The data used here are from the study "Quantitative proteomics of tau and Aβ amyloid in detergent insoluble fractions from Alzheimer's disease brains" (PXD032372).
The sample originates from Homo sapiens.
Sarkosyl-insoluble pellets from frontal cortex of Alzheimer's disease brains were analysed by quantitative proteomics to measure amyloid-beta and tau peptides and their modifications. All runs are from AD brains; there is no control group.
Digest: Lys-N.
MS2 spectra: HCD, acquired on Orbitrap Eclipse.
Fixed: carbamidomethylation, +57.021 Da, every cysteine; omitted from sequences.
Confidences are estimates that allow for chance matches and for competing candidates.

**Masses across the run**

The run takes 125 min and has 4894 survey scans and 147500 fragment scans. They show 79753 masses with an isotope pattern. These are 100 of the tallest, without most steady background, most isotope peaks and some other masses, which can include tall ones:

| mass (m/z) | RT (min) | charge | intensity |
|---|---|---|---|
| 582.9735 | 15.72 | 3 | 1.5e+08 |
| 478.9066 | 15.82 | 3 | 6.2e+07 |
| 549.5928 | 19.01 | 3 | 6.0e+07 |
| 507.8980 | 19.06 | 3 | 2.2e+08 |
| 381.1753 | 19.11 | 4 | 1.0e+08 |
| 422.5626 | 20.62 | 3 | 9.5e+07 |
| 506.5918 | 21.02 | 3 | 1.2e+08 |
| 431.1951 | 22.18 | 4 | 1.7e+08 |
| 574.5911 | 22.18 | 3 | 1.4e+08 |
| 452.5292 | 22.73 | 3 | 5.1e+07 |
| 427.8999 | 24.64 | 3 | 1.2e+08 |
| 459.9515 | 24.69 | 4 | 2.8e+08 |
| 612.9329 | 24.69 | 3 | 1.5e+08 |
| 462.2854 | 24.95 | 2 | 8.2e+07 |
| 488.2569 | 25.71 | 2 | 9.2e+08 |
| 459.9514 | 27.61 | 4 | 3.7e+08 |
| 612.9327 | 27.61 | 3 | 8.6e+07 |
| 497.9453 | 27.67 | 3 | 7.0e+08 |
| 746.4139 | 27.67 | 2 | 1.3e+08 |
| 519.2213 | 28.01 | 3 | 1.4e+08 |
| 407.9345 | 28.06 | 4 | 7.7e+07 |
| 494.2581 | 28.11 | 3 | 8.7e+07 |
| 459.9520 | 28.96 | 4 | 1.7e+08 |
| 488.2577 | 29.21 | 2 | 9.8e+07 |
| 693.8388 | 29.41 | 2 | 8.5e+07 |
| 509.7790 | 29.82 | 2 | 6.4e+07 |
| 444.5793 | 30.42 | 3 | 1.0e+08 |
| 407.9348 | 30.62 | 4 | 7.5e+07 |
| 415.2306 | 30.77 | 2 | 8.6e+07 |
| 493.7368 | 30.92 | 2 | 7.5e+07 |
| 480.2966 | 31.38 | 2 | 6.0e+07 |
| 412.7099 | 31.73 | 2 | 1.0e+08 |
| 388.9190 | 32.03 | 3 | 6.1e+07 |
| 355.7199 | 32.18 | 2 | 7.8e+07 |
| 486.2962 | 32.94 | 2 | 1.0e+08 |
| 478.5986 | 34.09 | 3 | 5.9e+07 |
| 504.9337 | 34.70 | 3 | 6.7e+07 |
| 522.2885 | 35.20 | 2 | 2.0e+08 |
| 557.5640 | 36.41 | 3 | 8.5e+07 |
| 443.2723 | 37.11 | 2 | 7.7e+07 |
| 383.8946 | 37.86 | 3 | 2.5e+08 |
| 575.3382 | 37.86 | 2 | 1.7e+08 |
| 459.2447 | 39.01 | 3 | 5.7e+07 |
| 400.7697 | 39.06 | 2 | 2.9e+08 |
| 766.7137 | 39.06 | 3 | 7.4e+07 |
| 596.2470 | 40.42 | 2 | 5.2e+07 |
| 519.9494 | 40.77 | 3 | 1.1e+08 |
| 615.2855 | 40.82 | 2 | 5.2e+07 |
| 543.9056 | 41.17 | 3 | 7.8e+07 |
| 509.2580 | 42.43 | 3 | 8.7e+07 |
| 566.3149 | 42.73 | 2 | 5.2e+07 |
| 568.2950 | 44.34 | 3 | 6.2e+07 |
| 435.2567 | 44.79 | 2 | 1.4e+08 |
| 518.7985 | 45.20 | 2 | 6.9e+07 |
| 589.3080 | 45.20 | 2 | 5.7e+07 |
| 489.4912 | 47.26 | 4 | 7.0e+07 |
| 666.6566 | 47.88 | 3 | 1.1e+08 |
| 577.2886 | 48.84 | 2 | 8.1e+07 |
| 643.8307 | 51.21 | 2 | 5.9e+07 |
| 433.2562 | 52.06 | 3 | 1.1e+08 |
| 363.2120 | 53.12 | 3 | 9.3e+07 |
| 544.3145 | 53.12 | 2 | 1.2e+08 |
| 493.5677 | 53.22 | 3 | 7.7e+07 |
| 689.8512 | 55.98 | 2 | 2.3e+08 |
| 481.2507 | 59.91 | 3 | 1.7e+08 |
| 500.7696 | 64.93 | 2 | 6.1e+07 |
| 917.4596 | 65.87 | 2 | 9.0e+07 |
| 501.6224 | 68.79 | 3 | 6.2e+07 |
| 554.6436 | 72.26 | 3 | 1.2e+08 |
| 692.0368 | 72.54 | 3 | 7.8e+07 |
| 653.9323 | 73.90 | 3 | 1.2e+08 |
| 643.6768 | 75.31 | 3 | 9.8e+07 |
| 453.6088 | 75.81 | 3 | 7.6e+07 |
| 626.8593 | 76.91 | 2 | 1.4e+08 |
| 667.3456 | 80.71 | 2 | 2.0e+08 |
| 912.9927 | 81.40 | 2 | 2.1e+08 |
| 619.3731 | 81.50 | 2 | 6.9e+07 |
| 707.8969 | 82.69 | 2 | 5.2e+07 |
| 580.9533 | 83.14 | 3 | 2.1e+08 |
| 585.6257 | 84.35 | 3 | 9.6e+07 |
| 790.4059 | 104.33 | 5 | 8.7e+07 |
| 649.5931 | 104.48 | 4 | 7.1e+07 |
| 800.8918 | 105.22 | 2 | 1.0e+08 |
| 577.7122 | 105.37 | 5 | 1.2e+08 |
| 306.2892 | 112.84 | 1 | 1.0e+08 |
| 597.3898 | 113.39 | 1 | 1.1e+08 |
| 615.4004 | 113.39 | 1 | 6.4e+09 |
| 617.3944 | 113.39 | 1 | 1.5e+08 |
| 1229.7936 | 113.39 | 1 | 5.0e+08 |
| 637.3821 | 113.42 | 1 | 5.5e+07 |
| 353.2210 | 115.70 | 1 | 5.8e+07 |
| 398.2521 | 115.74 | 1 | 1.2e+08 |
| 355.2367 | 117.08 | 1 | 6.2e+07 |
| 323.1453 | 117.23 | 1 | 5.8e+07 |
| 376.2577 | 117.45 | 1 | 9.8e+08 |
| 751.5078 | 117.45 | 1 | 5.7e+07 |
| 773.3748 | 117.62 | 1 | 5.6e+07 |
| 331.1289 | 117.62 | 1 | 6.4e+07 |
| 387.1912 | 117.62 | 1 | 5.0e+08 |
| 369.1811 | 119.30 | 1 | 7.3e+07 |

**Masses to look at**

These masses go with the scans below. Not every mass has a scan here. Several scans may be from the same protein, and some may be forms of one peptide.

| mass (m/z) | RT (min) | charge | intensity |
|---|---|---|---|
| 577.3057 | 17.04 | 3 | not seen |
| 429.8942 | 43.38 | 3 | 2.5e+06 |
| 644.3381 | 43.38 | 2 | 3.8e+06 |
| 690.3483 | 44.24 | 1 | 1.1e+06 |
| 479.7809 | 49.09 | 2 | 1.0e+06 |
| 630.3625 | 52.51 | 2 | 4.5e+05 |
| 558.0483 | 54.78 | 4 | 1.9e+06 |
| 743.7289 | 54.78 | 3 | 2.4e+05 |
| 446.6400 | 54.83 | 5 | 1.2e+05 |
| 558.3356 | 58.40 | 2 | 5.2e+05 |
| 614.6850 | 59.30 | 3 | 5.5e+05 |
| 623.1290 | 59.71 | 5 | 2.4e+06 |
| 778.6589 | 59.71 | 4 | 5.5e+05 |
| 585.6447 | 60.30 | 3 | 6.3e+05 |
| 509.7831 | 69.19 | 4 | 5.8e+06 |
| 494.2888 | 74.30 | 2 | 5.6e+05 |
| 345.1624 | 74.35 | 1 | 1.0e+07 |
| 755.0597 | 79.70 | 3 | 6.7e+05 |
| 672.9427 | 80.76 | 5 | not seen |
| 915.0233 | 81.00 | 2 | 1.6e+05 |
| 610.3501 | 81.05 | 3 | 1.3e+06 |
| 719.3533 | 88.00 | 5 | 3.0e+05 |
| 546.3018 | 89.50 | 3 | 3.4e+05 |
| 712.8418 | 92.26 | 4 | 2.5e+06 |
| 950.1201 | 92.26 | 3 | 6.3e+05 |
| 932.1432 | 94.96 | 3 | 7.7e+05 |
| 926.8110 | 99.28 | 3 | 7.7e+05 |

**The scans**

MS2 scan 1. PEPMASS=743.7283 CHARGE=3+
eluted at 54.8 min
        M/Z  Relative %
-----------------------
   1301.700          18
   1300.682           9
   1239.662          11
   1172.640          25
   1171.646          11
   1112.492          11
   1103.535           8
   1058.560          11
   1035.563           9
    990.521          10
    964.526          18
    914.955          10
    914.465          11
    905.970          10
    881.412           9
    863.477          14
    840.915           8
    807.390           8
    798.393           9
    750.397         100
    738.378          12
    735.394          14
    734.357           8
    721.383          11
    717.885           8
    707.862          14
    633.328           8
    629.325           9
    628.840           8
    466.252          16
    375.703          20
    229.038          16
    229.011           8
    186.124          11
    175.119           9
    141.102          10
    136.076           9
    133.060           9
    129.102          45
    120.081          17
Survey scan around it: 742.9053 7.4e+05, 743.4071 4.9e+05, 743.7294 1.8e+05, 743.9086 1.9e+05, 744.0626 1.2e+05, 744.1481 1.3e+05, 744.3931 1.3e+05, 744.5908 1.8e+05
Fragment ions: immonium F 120.081 | immonium Y 136.076 | y1 175.119 | y6++ 375.703 | b11++ 633.328 | y6 750.397 | y7 863.477 | y8 964.526 | b8 990.521 | y9 1035.563 | y11 1239.662
Putative peptide: KDIDKQYVGFATLPNQVHR
Reliability: probable, 90%
Protein: a variant or close relative of Septin-5 (SEPTIN5, Q99719)

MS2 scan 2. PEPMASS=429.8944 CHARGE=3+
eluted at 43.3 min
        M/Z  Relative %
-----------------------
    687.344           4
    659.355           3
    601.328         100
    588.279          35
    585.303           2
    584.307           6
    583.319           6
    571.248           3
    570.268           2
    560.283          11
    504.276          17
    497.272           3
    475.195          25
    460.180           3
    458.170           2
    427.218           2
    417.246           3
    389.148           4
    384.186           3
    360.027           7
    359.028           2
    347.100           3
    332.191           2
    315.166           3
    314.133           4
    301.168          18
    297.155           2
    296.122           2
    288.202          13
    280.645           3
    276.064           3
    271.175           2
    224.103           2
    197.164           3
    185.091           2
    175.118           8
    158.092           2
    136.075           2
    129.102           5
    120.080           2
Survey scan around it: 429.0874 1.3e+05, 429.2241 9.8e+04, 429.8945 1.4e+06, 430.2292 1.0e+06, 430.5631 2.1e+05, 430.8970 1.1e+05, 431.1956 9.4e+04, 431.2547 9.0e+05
Fragment ions: y1-NH3 158.092 | y1 175.118 | int. PS 185.091 | y2-NH3 271.175 | int. DC 276.064 | y2 288.202 | int. PSE-H2O 296.122 | b3-H2O 297.155 | y5++ 301.168 | int. PSE 314.133 | b3 315.166 | int. ADC 347.100 | b7-NH3++ 384.186 | int. DCL 389.148 | y3 417.246 | b8-H2O++ 427.218 | b4-NH3 458.170 | b4 475.195 | y4 504.276 | a5 560.283 | b5-H2O 570.268 | b5-NH3 571.248 | y5-H2O 583.319 | y5-NH3 584.307 | b5 588.279 | y5 601.328 | a6 659.355 | b6 687.344
Putative peptide: KADCLVPSEIR
Reliability: secure, 99%
Protein: Septin-5 (SEPTIN5, Q99719)

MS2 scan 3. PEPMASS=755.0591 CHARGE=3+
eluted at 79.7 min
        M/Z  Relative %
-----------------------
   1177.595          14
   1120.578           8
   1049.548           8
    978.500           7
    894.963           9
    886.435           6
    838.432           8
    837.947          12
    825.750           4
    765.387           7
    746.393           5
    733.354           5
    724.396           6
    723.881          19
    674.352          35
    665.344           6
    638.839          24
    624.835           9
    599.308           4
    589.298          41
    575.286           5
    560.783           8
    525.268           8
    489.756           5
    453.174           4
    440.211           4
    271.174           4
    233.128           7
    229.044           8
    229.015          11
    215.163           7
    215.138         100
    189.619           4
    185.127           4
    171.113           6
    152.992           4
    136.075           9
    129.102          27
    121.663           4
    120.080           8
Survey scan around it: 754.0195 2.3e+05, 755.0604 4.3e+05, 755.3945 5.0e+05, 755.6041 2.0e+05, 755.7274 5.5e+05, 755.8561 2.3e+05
Fragment ions: immonium Y 136.075 | int. VA 171.113 | int. AI 185.127 | y2 215.138 | int. LDNP 440.211 | int. EHAD 453.174 | b10++ 489.756 | b11++ 525.268 | b12++ 560.783 | y5 589.298 | b14++ 638.839 | b15-H2O++ 665.344 | b15++ 674.352 | b16++ 723.881 | b7 765.387 | b18++ 837.947 | b19++ 894.963 | b10 978.500 | b11 1049.548 | b12 1120.578 | b13 1177.595
Putative peptide: KAIEHADGGVAAGVAVLDNPYPV
Reliability: secure, 99%
Protein: Glutathione synthetase (GSS, P48637)

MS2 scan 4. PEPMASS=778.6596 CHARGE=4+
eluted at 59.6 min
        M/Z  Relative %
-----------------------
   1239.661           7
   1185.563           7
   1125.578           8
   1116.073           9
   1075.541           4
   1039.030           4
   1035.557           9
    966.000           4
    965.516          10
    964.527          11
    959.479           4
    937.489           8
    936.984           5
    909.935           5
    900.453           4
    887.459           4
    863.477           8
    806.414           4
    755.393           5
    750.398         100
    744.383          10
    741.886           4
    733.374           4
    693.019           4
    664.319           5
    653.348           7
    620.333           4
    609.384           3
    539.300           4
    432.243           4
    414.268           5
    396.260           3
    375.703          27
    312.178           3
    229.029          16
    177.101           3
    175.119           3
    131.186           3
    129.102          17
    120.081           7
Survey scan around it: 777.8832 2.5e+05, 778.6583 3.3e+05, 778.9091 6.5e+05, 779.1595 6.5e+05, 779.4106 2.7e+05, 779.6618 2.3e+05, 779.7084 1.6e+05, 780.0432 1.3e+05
Fragment ions: immonium F 120.081 | y1 175.119 | y2 312.178 | y6++ 375.703 | b4-H2O 396.260 | b4 414.268 | y7++ 432.243 | y4 539.300 | b11++ 620.333 | y5 653.348 | b18+++ 693.019 | y6-NH3 733.374 | b13++ 741.886 | y6 750.398 | b7 755.393 | y14-H2O++ 806.414 | y7 863.477 | b15++ 887.459 | b16++ 936.984 | b16++ isotope 937.489 | y8 964.527 | b17++ 965.516 | y9 1035.557 | b18++ 1039.030 | b20-H2O++ 1116.073 | b11 1239.661
Putative peptide: KLATPEDKQDIDKQYVGFATLPNQVHR
Reliability: secure, 99%
Protein: Septin-5 (SEPTIN5, Q99719)

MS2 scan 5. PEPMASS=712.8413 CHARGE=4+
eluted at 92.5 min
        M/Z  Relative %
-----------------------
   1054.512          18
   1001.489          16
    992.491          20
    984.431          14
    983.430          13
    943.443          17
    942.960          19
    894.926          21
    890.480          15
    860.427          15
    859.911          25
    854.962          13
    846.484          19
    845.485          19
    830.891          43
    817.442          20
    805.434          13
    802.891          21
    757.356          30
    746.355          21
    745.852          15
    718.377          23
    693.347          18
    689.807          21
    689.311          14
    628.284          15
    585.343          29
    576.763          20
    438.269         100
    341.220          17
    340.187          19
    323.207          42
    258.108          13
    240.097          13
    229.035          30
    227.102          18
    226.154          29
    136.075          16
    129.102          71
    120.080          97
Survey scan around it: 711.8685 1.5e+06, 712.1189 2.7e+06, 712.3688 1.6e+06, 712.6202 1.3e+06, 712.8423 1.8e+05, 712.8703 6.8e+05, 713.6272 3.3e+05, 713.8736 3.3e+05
Fragment ions: immonium F 120.080 | immonium Y 136.075 | b2 226.154 | b6 718.377 | y12++ 757.356 | b7 817.442 | y13++ 830.891 | y14++ 894.926 | b15-H2O++ 942.960 | b15-NH3++ 943.443
Putative peptide: KPITDYVDQQFEQYFRDESGLNR
Reliability: probable, 90%
Protein: Septin-5 (SEPTIN5, Q99719)
Probably mixed in: KTHTCPPCPAPELLGGPSVFLFPPKP (4+, m/z 711.87): y3 341.220 | y4 438.269 | y5 585.343 | b5 628.284

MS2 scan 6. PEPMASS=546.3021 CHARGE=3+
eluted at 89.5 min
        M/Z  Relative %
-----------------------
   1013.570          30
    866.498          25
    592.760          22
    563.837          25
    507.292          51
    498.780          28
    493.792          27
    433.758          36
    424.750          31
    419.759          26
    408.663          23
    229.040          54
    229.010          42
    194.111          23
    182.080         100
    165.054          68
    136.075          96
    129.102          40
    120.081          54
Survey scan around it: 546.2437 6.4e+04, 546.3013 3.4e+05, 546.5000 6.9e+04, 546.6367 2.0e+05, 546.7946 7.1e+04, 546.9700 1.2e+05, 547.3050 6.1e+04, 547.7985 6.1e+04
Fragment ions: immonium F 120.081 | immonium Y 136.075 | y1 182.080 | b8-H2O++ 424.750 | b8++ 433.758 | b9-NH3++ 498.780 | b9++ 507.292 | b10++ 563.837 | b8 866.498 | b9 1013.570
Putative peptide: KSTLVHSLFLTDLY
Reliability: probable, 90%
Protein: Septin-5 (SEPTIN5, Q99719)

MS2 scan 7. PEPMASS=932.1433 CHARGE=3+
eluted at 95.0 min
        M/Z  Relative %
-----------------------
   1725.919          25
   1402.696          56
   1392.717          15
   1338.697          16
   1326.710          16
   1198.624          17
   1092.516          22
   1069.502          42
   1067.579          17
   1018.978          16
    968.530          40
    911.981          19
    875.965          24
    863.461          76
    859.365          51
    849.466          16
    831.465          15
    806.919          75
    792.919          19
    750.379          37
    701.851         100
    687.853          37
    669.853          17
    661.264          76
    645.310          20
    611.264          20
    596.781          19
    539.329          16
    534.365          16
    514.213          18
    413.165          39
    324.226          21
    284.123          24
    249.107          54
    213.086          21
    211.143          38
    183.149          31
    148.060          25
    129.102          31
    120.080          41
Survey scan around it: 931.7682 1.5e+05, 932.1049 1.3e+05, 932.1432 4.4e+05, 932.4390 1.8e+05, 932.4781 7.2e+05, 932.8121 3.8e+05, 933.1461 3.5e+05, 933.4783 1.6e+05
Fragment ions: y1 148.060 | int. PI-CO 183.149 | int. PI 211.143 | int. PD 213.086 | y2 249.107 | int. PDA 284.123 | int. IPI 324.226 | int. PDAE 413.165 | int. PDAET 514.213 | int. PIPIL 534.365 | b10++ 596.781 | int. PTPDAE 611.264 | b11++ 645.310 | y6 661.264 | b12++ 701.851 | b13++ 750.379 | b14++ 806.919 | y8 859.365 | b15++ 863.461 | b16++ 911.981 | b17++ 968.530 | b19++ 1067.579 | y10 1069.502 | b12-CH4SO 1338.697 | y13 1392.717 | b12 1402.696 | b15 1725.919
Putative peptide: KLTQDSRM[+15.9949]ESPIPILPLPTPDAETE
Reliability: probable, 90%
Protein: Septin-5 (SEPTIN5, Q99719)

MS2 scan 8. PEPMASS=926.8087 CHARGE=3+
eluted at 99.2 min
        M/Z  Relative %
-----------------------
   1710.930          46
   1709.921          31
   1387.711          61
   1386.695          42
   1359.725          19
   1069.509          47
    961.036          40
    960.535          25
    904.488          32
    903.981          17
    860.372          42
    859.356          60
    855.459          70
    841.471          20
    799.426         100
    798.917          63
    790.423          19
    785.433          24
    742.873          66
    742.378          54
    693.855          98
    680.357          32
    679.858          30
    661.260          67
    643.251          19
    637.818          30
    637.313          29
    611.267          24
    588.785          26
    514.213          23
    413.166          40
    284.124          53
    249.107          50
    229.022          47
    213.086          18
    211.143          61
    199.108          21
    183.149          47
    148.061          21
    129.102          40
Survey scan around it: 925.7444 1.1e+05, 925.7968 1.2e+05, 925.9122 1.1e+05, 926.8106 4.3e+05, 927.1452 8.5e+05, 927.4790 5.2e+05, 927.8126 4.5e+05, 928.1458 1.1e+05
Against scan 7, this peptide measures about 16.00 Da lighter. Recurring here: that scan's y1, y2, y6, y8 and y10. Shifted by that mass, divided by the ion's charge: scan 7's b10++ to 588.785, b11++ to 637.313, b12 to 1386.695, b12++ to 693.855, b13++ to 742.378.
Fragment ions: y1 148.061 | int. PI-CO 183.149 | int. PT 199.108 | int. PI 211.143 | int. PD 213.086 | y2 249.107 | int. PDA 284.124 | int. PDAE 413.166 | int. PDAET 514.213 | b10++ 588.785 | int. PTPDAE 611.267 | b11++ 637.313 | b11++ isotope 637.818 | y6-H2O 643.251 | y6 661.260 | b12++ 693.855 | b13++ 742.378 | b14-NH3++ 790.423 | b14++ 798.917 | b14++ isotope 799.426 | b15++ 855.459 | y8 859.356 | b16++ 903.981 | b16++ isotope 904.488 | b17++ 960.535 | b17++ isotope 961.036 | y10 1069.509 | b12 1386.695 | b15 1709.921 | b15 isotope 1710.930
Putative peptide: KLTQDSRMESPIPILPLPTPDAETE
Reliability: probable, 90%
Protein: Septin-5 (SEPTIN5, Q99719)

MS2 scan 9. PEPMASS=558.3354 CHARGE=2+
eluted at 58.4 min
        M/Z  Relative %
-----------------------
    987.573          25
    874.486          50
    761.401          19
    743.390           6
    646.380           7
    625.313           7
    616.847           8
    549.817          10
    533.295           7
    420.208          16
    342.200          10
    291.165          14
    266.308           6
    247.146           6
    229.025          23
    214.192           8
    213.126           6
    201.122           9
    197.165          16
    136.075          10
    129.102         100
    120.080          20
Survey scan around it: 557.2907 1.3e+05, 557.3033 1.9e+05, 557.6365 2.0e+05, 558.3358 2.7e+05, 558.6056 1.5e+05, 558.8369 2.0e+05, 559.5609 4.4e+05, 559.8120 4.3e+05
Fragment ions: y1-H2O 129.102 | a2 214.192 | y3 291.165 | int. ILD 342.200 | y4 420.208 | y5 533.295 | p-NH3++ 549.817 | y6 646.380 | y7-H2O 743.390 | y7 761.401 | y8 874.486 | y9 987.573
Putative peptide: KILDLIESGK
Reliability: secure, 99%
Protein: Aldehyde dehydrogenase 1A1 (ALDH1A1, P00352)

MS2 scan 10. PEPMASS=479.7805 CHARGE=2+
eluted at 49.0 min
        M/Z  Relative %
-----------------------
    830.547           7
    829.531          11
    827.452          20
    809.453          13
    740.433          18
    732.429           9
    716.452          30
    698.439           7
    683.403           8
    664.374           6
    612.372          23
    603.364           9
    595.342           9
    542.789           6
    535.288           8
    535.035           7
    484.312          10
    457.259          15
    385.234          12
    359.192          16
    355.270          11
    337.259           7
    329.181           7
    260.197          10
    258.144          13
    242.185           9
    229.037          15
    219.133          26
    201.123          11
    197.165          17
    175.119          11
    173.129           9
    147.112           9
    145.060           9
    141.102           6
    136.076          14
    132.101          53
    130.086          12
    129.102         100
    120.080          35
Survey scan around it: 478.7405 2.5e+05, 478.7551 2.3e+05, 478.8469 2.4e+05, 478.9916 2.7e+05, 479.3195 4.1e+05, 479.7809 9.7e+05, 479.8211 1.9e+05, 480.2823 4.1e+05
Fragment ions: y1 132.101 | y2-H2O 201.123 | y2 219.133 | b2 242.185 | y3-H2O 258.144 | y4-H2O 329.181 | b3-H2O 337.259 | b3 355.270 | b4 484.312 | b5-NH3 595.342 | b5 612.372 | b6 683.403 | b7 740.433 | b8-H2O 809.453 | b8 827.452
Putative peptide: KLLEQAGSL
Reliability: secure, 99%
Protein: Lambda-crystallin homolog (CRYL1, Q9Y2S2)

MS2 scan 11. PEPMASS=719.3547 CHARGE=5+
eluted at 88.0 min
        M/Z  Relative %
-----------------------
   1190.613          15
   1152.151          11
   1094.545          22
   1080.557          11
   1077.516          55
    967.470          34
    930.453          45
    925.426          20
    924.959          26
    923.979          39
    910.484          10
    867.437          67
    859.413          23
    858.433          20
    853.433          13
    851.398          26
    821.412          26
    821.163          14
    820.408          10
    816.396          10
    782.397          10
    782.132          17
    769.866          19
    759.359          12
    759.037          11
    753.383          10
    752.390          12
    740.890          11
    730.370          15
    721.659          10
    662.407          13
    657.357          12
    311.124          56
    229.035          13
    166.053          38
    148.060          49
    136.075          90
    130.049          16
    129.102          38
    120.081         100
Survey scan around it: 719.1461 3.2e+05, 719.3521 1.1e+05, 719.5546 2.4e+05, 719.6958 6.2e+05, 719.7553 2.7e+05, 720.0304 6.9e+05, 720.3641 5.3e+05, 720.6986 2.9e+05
Fragment ions: immonium F 120.081 | immonium Y 136.075 | y1 166.053 | b12++ 769.866 | y15++ 816.396 | b13++ 851.398
Putative peptide: KNIQDNRVHCCLYFISPFGHGLRPVDVGFM[+15.9949]
Reliability: uncertain, 60%
Protein: Septin-5 (SEPTIN5, Q99719), if the peptide is right
Probably mixed in: KTASNVEEAFINTAKEIYE (3+, m/z 719.69): y1 148.060 | y2 311.124 | b7 730.370 | y7 853.433 | b8 859.413 | b9 930.453 | y8 967.470 | b10 1077.516 | y9 1080.557 | b11 1190.613

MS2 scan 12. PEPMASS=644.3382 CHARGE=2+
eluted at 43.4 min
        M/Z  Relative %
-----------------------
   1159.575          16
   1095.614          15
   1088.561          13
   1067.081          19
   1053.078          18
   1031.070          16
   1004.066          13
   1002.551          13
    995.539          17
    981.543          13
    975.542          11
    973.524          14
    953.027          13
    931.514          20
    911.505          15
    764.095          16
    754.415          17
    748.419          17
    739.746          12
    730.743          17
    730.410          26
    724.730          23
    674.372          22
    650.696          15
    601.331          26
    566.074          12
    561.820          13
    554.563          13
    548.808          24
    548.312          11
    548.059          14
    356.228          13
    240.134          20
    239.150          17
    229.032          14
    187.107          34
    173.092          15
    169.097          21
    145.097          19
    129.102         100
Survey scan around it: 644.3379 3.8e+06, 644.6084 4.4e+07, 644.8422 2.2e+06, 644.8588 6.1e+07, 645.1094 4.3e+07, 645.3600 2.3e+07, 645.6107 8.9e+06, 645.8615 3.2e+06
Fragment ions: y5 601.331 | y8 973.524 | y9 1088.561 | y10 1159.575
Putative peptide: KADCLVPSEIR
Reliability: probable, 90%
Protein: Septin-5 (SEPTIN5, Q99719)

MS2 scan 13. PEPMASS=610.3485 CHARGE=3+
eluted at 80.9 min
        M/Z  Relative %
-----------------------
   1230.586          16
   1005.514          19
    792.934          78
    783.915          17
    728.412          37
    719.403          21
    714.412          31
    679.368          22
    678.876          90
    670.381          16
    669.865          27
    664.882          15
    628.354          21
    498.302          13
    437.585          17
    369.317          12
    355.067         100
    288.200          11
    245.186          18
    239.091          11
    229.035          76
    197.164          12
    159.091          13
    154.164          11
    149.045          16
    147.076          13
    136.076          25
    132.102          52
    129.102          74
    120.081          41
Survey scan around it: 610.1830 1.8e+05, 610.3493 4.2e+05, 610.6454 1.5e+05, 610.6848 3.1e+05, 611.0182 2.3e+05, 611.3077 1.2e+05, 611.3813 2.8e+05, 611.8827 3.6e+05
Fragment ions: y1 132.102 | y2 245.186 | b11++ 628.354 | b12++ 678.876 | b13-H2O++ 719.403 | b13++ 728.412 | b14++ 792.934
Putative peptide: KLLSAEERISQTVEIL
Reliability: probable, 90%
Protein: Septin-5 (SEPTIN5, Q99719)

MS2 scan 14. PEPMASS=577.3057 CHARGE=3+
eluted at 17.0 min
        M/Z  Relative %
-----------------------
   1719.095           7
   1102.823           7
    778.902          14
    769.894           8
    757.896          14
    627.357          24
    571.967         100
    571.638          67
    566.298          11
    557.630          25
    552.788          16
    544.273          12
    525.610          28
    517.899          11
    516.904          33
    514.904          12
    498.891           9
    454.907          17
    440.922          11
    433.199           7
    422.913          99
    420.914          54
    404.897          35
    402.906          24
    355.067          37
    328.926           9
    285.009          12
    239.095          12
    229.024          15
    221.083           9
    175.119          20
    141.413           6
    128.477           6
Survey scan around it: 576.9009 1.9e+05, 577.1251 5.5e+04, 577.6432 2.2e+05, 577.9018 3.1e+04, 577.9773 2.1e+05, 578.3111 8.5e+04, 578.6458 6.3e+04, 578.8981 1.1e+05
Fragment ions: nothing assigned
Putative peptide: no confident match

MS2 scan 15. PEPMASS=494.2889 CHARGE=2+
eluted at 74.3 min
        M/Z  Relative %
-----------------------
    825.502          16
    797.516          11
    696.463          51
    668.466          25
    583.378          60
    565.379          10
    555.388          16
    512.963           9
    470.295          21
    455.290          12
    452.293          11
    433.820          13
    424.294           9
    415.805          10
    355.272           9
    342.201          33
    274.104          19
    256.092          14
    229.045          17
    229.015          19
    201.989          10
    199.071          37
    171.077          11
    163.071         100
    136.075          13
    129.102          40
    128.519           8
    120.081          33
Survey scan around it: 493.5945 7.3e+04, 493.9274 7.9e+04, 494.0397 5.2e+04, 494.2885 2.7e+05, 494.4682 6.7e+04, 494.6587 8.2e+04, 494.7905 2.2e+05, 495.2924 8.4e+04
Fragment ions: y2 163.071 | y3-H2O 274.104 | int. ILD 342.201 | b3 355.272 | b4 470.295 | a5 555.388 | b5 583.378 | a6 668.466 | b6 696.463 | b7 825.502
Putative peptide: KILDLIESG
Reliability: secure, 99%
Protein: Aldehyde dehydrogenase 1A1 (ALDH1A1, P00352)

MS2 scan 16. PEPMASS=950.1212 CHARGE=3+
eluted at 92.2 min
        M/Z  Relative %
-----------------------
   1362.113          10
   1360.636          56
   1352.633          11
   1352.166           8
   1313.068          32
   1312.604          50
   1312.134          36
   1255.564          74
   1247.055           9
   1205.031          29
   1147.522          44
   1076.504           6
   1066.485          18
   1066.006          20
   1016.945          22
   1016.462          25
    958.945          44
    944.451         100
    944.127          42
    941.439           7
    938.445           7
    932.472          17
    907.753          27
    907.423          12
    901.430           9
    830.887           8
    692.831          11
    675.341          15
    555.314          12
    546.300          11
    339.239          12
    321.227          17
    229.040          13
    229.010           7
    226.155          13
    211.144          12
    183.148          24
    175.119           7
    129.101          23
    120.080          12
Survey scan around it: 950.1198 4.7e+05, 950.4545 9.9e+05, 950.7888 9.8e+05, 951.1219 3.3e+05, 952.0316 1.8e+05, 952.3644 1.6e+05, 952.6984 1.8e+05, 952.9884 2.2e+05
Fragment ions: immonium F 120.080 | y1 175.119 | int. PI-CO 183.148 | int. PI 211.144 | b2 226.155 | b3-H2O 321.227 | b3 339.239 | y5 546.300 | b5 555.314 | y6 675.341 | y11++ 692.831 | y13++ 830.887 | y22+++ 907.423 | y22+++ isotope 907.753 | b8 932.472 | p-H2O+++ 944.127 | p-NH3+++ 944.451 | y15++ 958.945 | y16++ 1016.462 | y17++ 1066.006 | y9-NH3 1076.504 | y18++ 1147.522 | y19++ 1205.031 | y20-NH3++ 1247.055 | y20++ 1255.564 | y22++ 1360.636
Putative peptide: KPITDYVDQQFEQYFRDESGLNR
Reliability: secure, 99%
Protein: Septin-5 (SEPTIN5, Q99719)

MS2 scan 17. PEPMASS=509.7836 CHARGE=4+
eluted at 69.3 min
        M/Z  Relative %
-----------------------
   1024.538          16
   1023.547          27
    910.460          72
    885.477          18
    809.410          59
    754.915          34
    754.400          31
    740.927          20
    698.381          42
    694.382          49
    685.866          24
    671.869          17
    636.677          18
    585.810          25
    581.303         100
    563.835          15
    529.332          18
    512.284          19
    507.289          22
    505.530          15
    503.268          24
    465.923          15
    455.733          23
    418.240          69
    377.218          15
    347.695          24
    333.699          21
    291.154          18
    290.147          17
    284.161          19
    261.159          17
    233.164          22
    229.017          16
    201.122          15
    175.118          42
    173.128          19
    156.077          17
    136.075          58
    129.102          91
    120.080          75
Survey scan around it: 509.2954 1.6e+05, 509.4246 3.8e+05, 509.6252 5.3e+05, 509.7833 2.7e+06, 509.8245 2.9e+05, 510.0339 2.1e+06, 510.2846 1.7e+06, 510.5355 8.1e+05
Against scan 6, this peptide measures about 399.22 Da heavier. The peaks in common include scan 6's b9++ and b10++. Shifted by that mass: scan 6's y1 to 581.303 (y4 here).
Fragment ions: immonium F 120.080 | immonium Y 136.075 | int. SL-CO 173.128 | y1 175.118 | int. SL 201.122 | int. LF-CO 233.164 | int. LF 261.159 | y2 290.147 | y4++ 291.154 | b6++ 333.699 | y5++ 347.695 | b7++ 377.218 | y3 418.240 | y7++ 455.733 | y12+++ 503.268 | p-NH3++++ 505.530 | b9++ 507.289 | y8++ 512.284 | b5 529.332 | b10++ 563.835 | y4 581.303 | y9++ 585.810 | y16+++ 636.677 | b12++ 671.869 | y11++ 685.866 | y5 694.382 | y12++ 754.400 | y6 809.410 | y7 910.460 | y8 1023.547
Putative peptide: KSTLVHSLFLTDLYKDR
Reliability: secure, 99%
Protein: Septin-5 (SEPTIN5, Q99719)

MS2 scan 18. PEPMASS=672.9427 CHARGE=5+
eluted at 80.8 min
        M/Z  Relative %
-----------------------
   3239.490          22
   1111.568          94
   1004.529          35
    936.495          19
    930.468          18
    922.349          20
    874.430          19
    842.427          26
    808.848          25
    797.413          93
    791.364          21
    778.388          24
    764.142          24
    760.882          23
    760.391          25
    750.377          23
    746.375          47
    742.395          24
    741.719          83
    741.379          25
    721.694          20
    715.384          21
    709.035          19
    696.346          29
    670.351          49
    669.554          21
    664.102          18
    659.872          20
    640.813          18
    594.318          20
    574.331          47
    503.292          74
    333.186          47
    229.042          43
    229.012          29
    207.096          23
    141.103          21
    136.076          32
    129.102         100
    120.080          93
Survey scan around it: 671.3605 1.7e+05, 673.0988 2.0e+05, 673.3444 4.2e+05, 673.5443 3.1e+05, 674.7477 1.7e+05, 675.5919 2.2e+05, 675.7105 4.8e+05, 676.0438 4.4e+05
Fragment ions: immonium F 120.080 | immonium Y 136.076 | y3 333.186 | y5 503.292 | y6 574.331 | b11++ 696.346 | b18+++ 721.694 | y8 746.375 | b20+++ 778.388 | b21+++ 797.413 | y9 874.430
Putative peptide: KYLDEDTIYHLQPSGRFVIGGPQGDAGLTGR
Reliability: probable, 90%
Protein: S-adenosylmethionine synthase isoform type-2 (MAT2A, P31153)

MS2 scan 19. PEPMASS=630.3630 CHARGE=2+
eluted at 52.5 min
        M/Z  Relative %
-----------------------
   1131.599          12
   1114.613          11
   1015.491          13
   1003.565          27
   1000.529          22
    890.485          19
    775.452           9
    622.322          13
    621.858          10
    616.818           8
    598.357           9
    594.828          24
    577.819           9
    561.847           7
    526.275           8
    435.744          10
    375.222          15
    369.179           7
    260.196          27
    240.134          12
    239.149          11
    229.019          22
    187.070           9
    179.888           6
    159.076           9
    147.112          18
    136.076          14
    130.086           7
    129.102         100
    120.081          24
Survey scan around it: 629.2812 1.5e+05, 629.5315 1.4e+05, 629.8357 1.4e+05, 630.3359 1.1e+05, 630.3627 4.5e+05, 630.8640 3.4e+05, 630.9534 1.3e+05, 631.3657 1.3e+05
Fragment ions: y1-H2O 129.102 | y1-NH3 130.086 | y1 147.112 | b2-H2O 239.149 | b2-NH3 240.134 | y2 260.196 | y3 375.222 | b5 598.357 | y7 775.452 | y8 890.485 | b9 1000.529 | y9 1003.565
Putative peptide: KQIDLSTVDLK
Reliability: secure, 98%
Protein: Mesencephalic astrocyte-derived neurotrophic factor (MANF, P55145)

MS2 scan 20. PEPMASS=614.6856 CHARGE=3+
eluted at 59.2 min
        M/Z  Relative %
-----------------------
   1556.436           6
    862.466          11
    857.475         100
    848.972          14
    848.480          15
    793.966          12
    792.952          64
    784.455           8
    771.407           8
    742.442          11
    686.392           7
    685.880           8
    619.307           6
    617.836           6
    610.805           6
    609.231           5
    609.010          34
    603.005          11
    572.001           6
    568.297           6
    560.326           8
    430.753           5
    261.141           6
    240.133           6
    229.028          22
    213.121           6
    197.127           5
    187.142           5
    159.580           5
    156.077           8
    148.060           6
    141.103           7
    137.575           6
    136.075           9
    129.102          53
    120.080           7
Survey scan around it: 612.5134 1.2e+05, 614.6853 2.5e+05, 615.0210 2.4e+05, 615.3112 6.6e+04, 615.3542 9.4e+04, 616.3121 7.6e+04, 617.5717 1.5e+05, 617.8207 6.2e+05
Fragment ions: y1 148.060 | b2-H2O 240.133 | y2 261.141 | p-NH3+++ 609.010 | y11++ 685.880 | y12++ 742.442 | y13-NH3++ 784.455 | y13++ 792.952 | y14-H2O++ 848.480 | y14-NH3++ 848.972 | y14++ 857.475
Putative peptide: KETLQNVRTRLEILE
Reliability: probable, 90%
Protein: Spartin (SPART, Q8N0X7)

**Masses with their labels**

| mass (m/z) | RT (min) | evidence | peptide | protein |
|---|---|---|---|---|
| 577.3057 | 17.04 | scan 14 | unlabelled | - |
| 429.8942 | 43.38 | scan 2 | KADCLVPSEIR | SEPTIN5 |
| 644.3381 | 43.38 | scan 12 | KADCLVPSEIR | SEPTIN5 |
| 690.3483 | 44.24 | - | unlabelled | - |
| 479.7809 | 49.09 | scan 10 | KLLEQAGSL | CRYL1 |
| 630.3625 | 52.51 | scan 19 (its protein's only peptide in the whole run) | KQIDLSTVDLK | MANF (rests on one peptide) |
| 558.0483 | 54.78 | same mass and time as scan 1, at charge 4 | KDIDKQYVGFATLPNQVHR | a variant or close relative of SEPTIN5 |
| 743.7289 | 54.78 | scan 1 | KDIDKQYVGFATLPNQVHR | a variant or close relative of SEPTIN5 |
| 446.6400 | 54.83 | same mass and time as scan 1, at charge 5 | KDIDKQYVGFATLPNQVHR | a variant or close relative of SEPTIN5 |
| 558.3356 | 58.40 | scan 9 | KILDLIESGK | ALDH1A1 |
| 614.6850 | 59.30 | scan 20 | KETLQNVRTRLEILE | SPART |
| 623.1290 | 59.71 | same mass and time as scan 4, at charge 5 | KLATPEDKQDIDKQYVGFATLPNQVHR | SEPTIN5 |
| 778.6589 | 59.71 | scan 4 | KLATPEDKQDIDKQYVGFATLPNQVHR | SEPTIN5 |
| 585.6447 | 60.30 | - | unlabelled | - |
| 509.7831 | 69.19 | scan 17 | KSTLVHSLFLTDLYKDR | SEPTIN5 |
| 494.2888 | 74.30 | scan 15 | KILDLIESG | ALDH1A1 |
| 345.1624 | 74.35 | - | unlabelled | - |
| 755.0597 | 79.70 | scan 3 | KAIEHADGGVAAGVAVLDNPYPV | GSS |
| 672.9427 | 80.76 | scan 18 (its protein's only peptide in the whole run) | KYLDEDTIYHLQPSGRFVIGGPQGDAGLTGR | MAT2A (rests on one peptide) |
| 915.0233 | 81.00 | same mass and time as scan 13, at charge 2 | KLLSAEERISQTVEIL | SEPTIN5 |
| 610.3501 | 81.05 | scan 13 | KLLSAEERISQTVEIL | SEPTIN5 |
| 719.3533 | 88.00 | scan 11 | KNIQDNRVHCCLYFISPFGHGLRPVDVGFM[+15.9949] (uncertain) | SEPTIN5, if the peptide is right |
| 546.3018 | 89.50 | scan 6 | KSTLVHSLFLTDLY | SEPTIN5 |
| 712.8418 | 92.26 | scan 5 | KPITDYVDQQFEQYFRDESGLNR | SEPTIN5 |
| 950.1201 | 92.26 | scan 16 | KPITDYVDQQFEQYFRDESGLNR | SEPTIN5 |
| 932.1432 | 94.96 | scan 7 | KLTQDSRM[+15.9949]ESPIPILPLPTPDAETE | SEPTIN5 |
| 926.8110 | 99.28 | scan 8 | KLTQDSRMESPIPILPLPTPDAETE | SEPTIN5 |

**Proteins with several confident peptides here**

- Scans 1, 2, 4, 5, 6, 7, 8, 12, 13, 16 and 17: 8 peptides of Septin-5 (SEPTIN5, Q99719) or of its close relatives. Scan 11 may belong here too.
- Scans 9 and 15: 2 peptides of Aldehyde dehydrogenase 1A1 (ALDH1A1, P00352). These scans cover residues 353-362 of its 501 residues.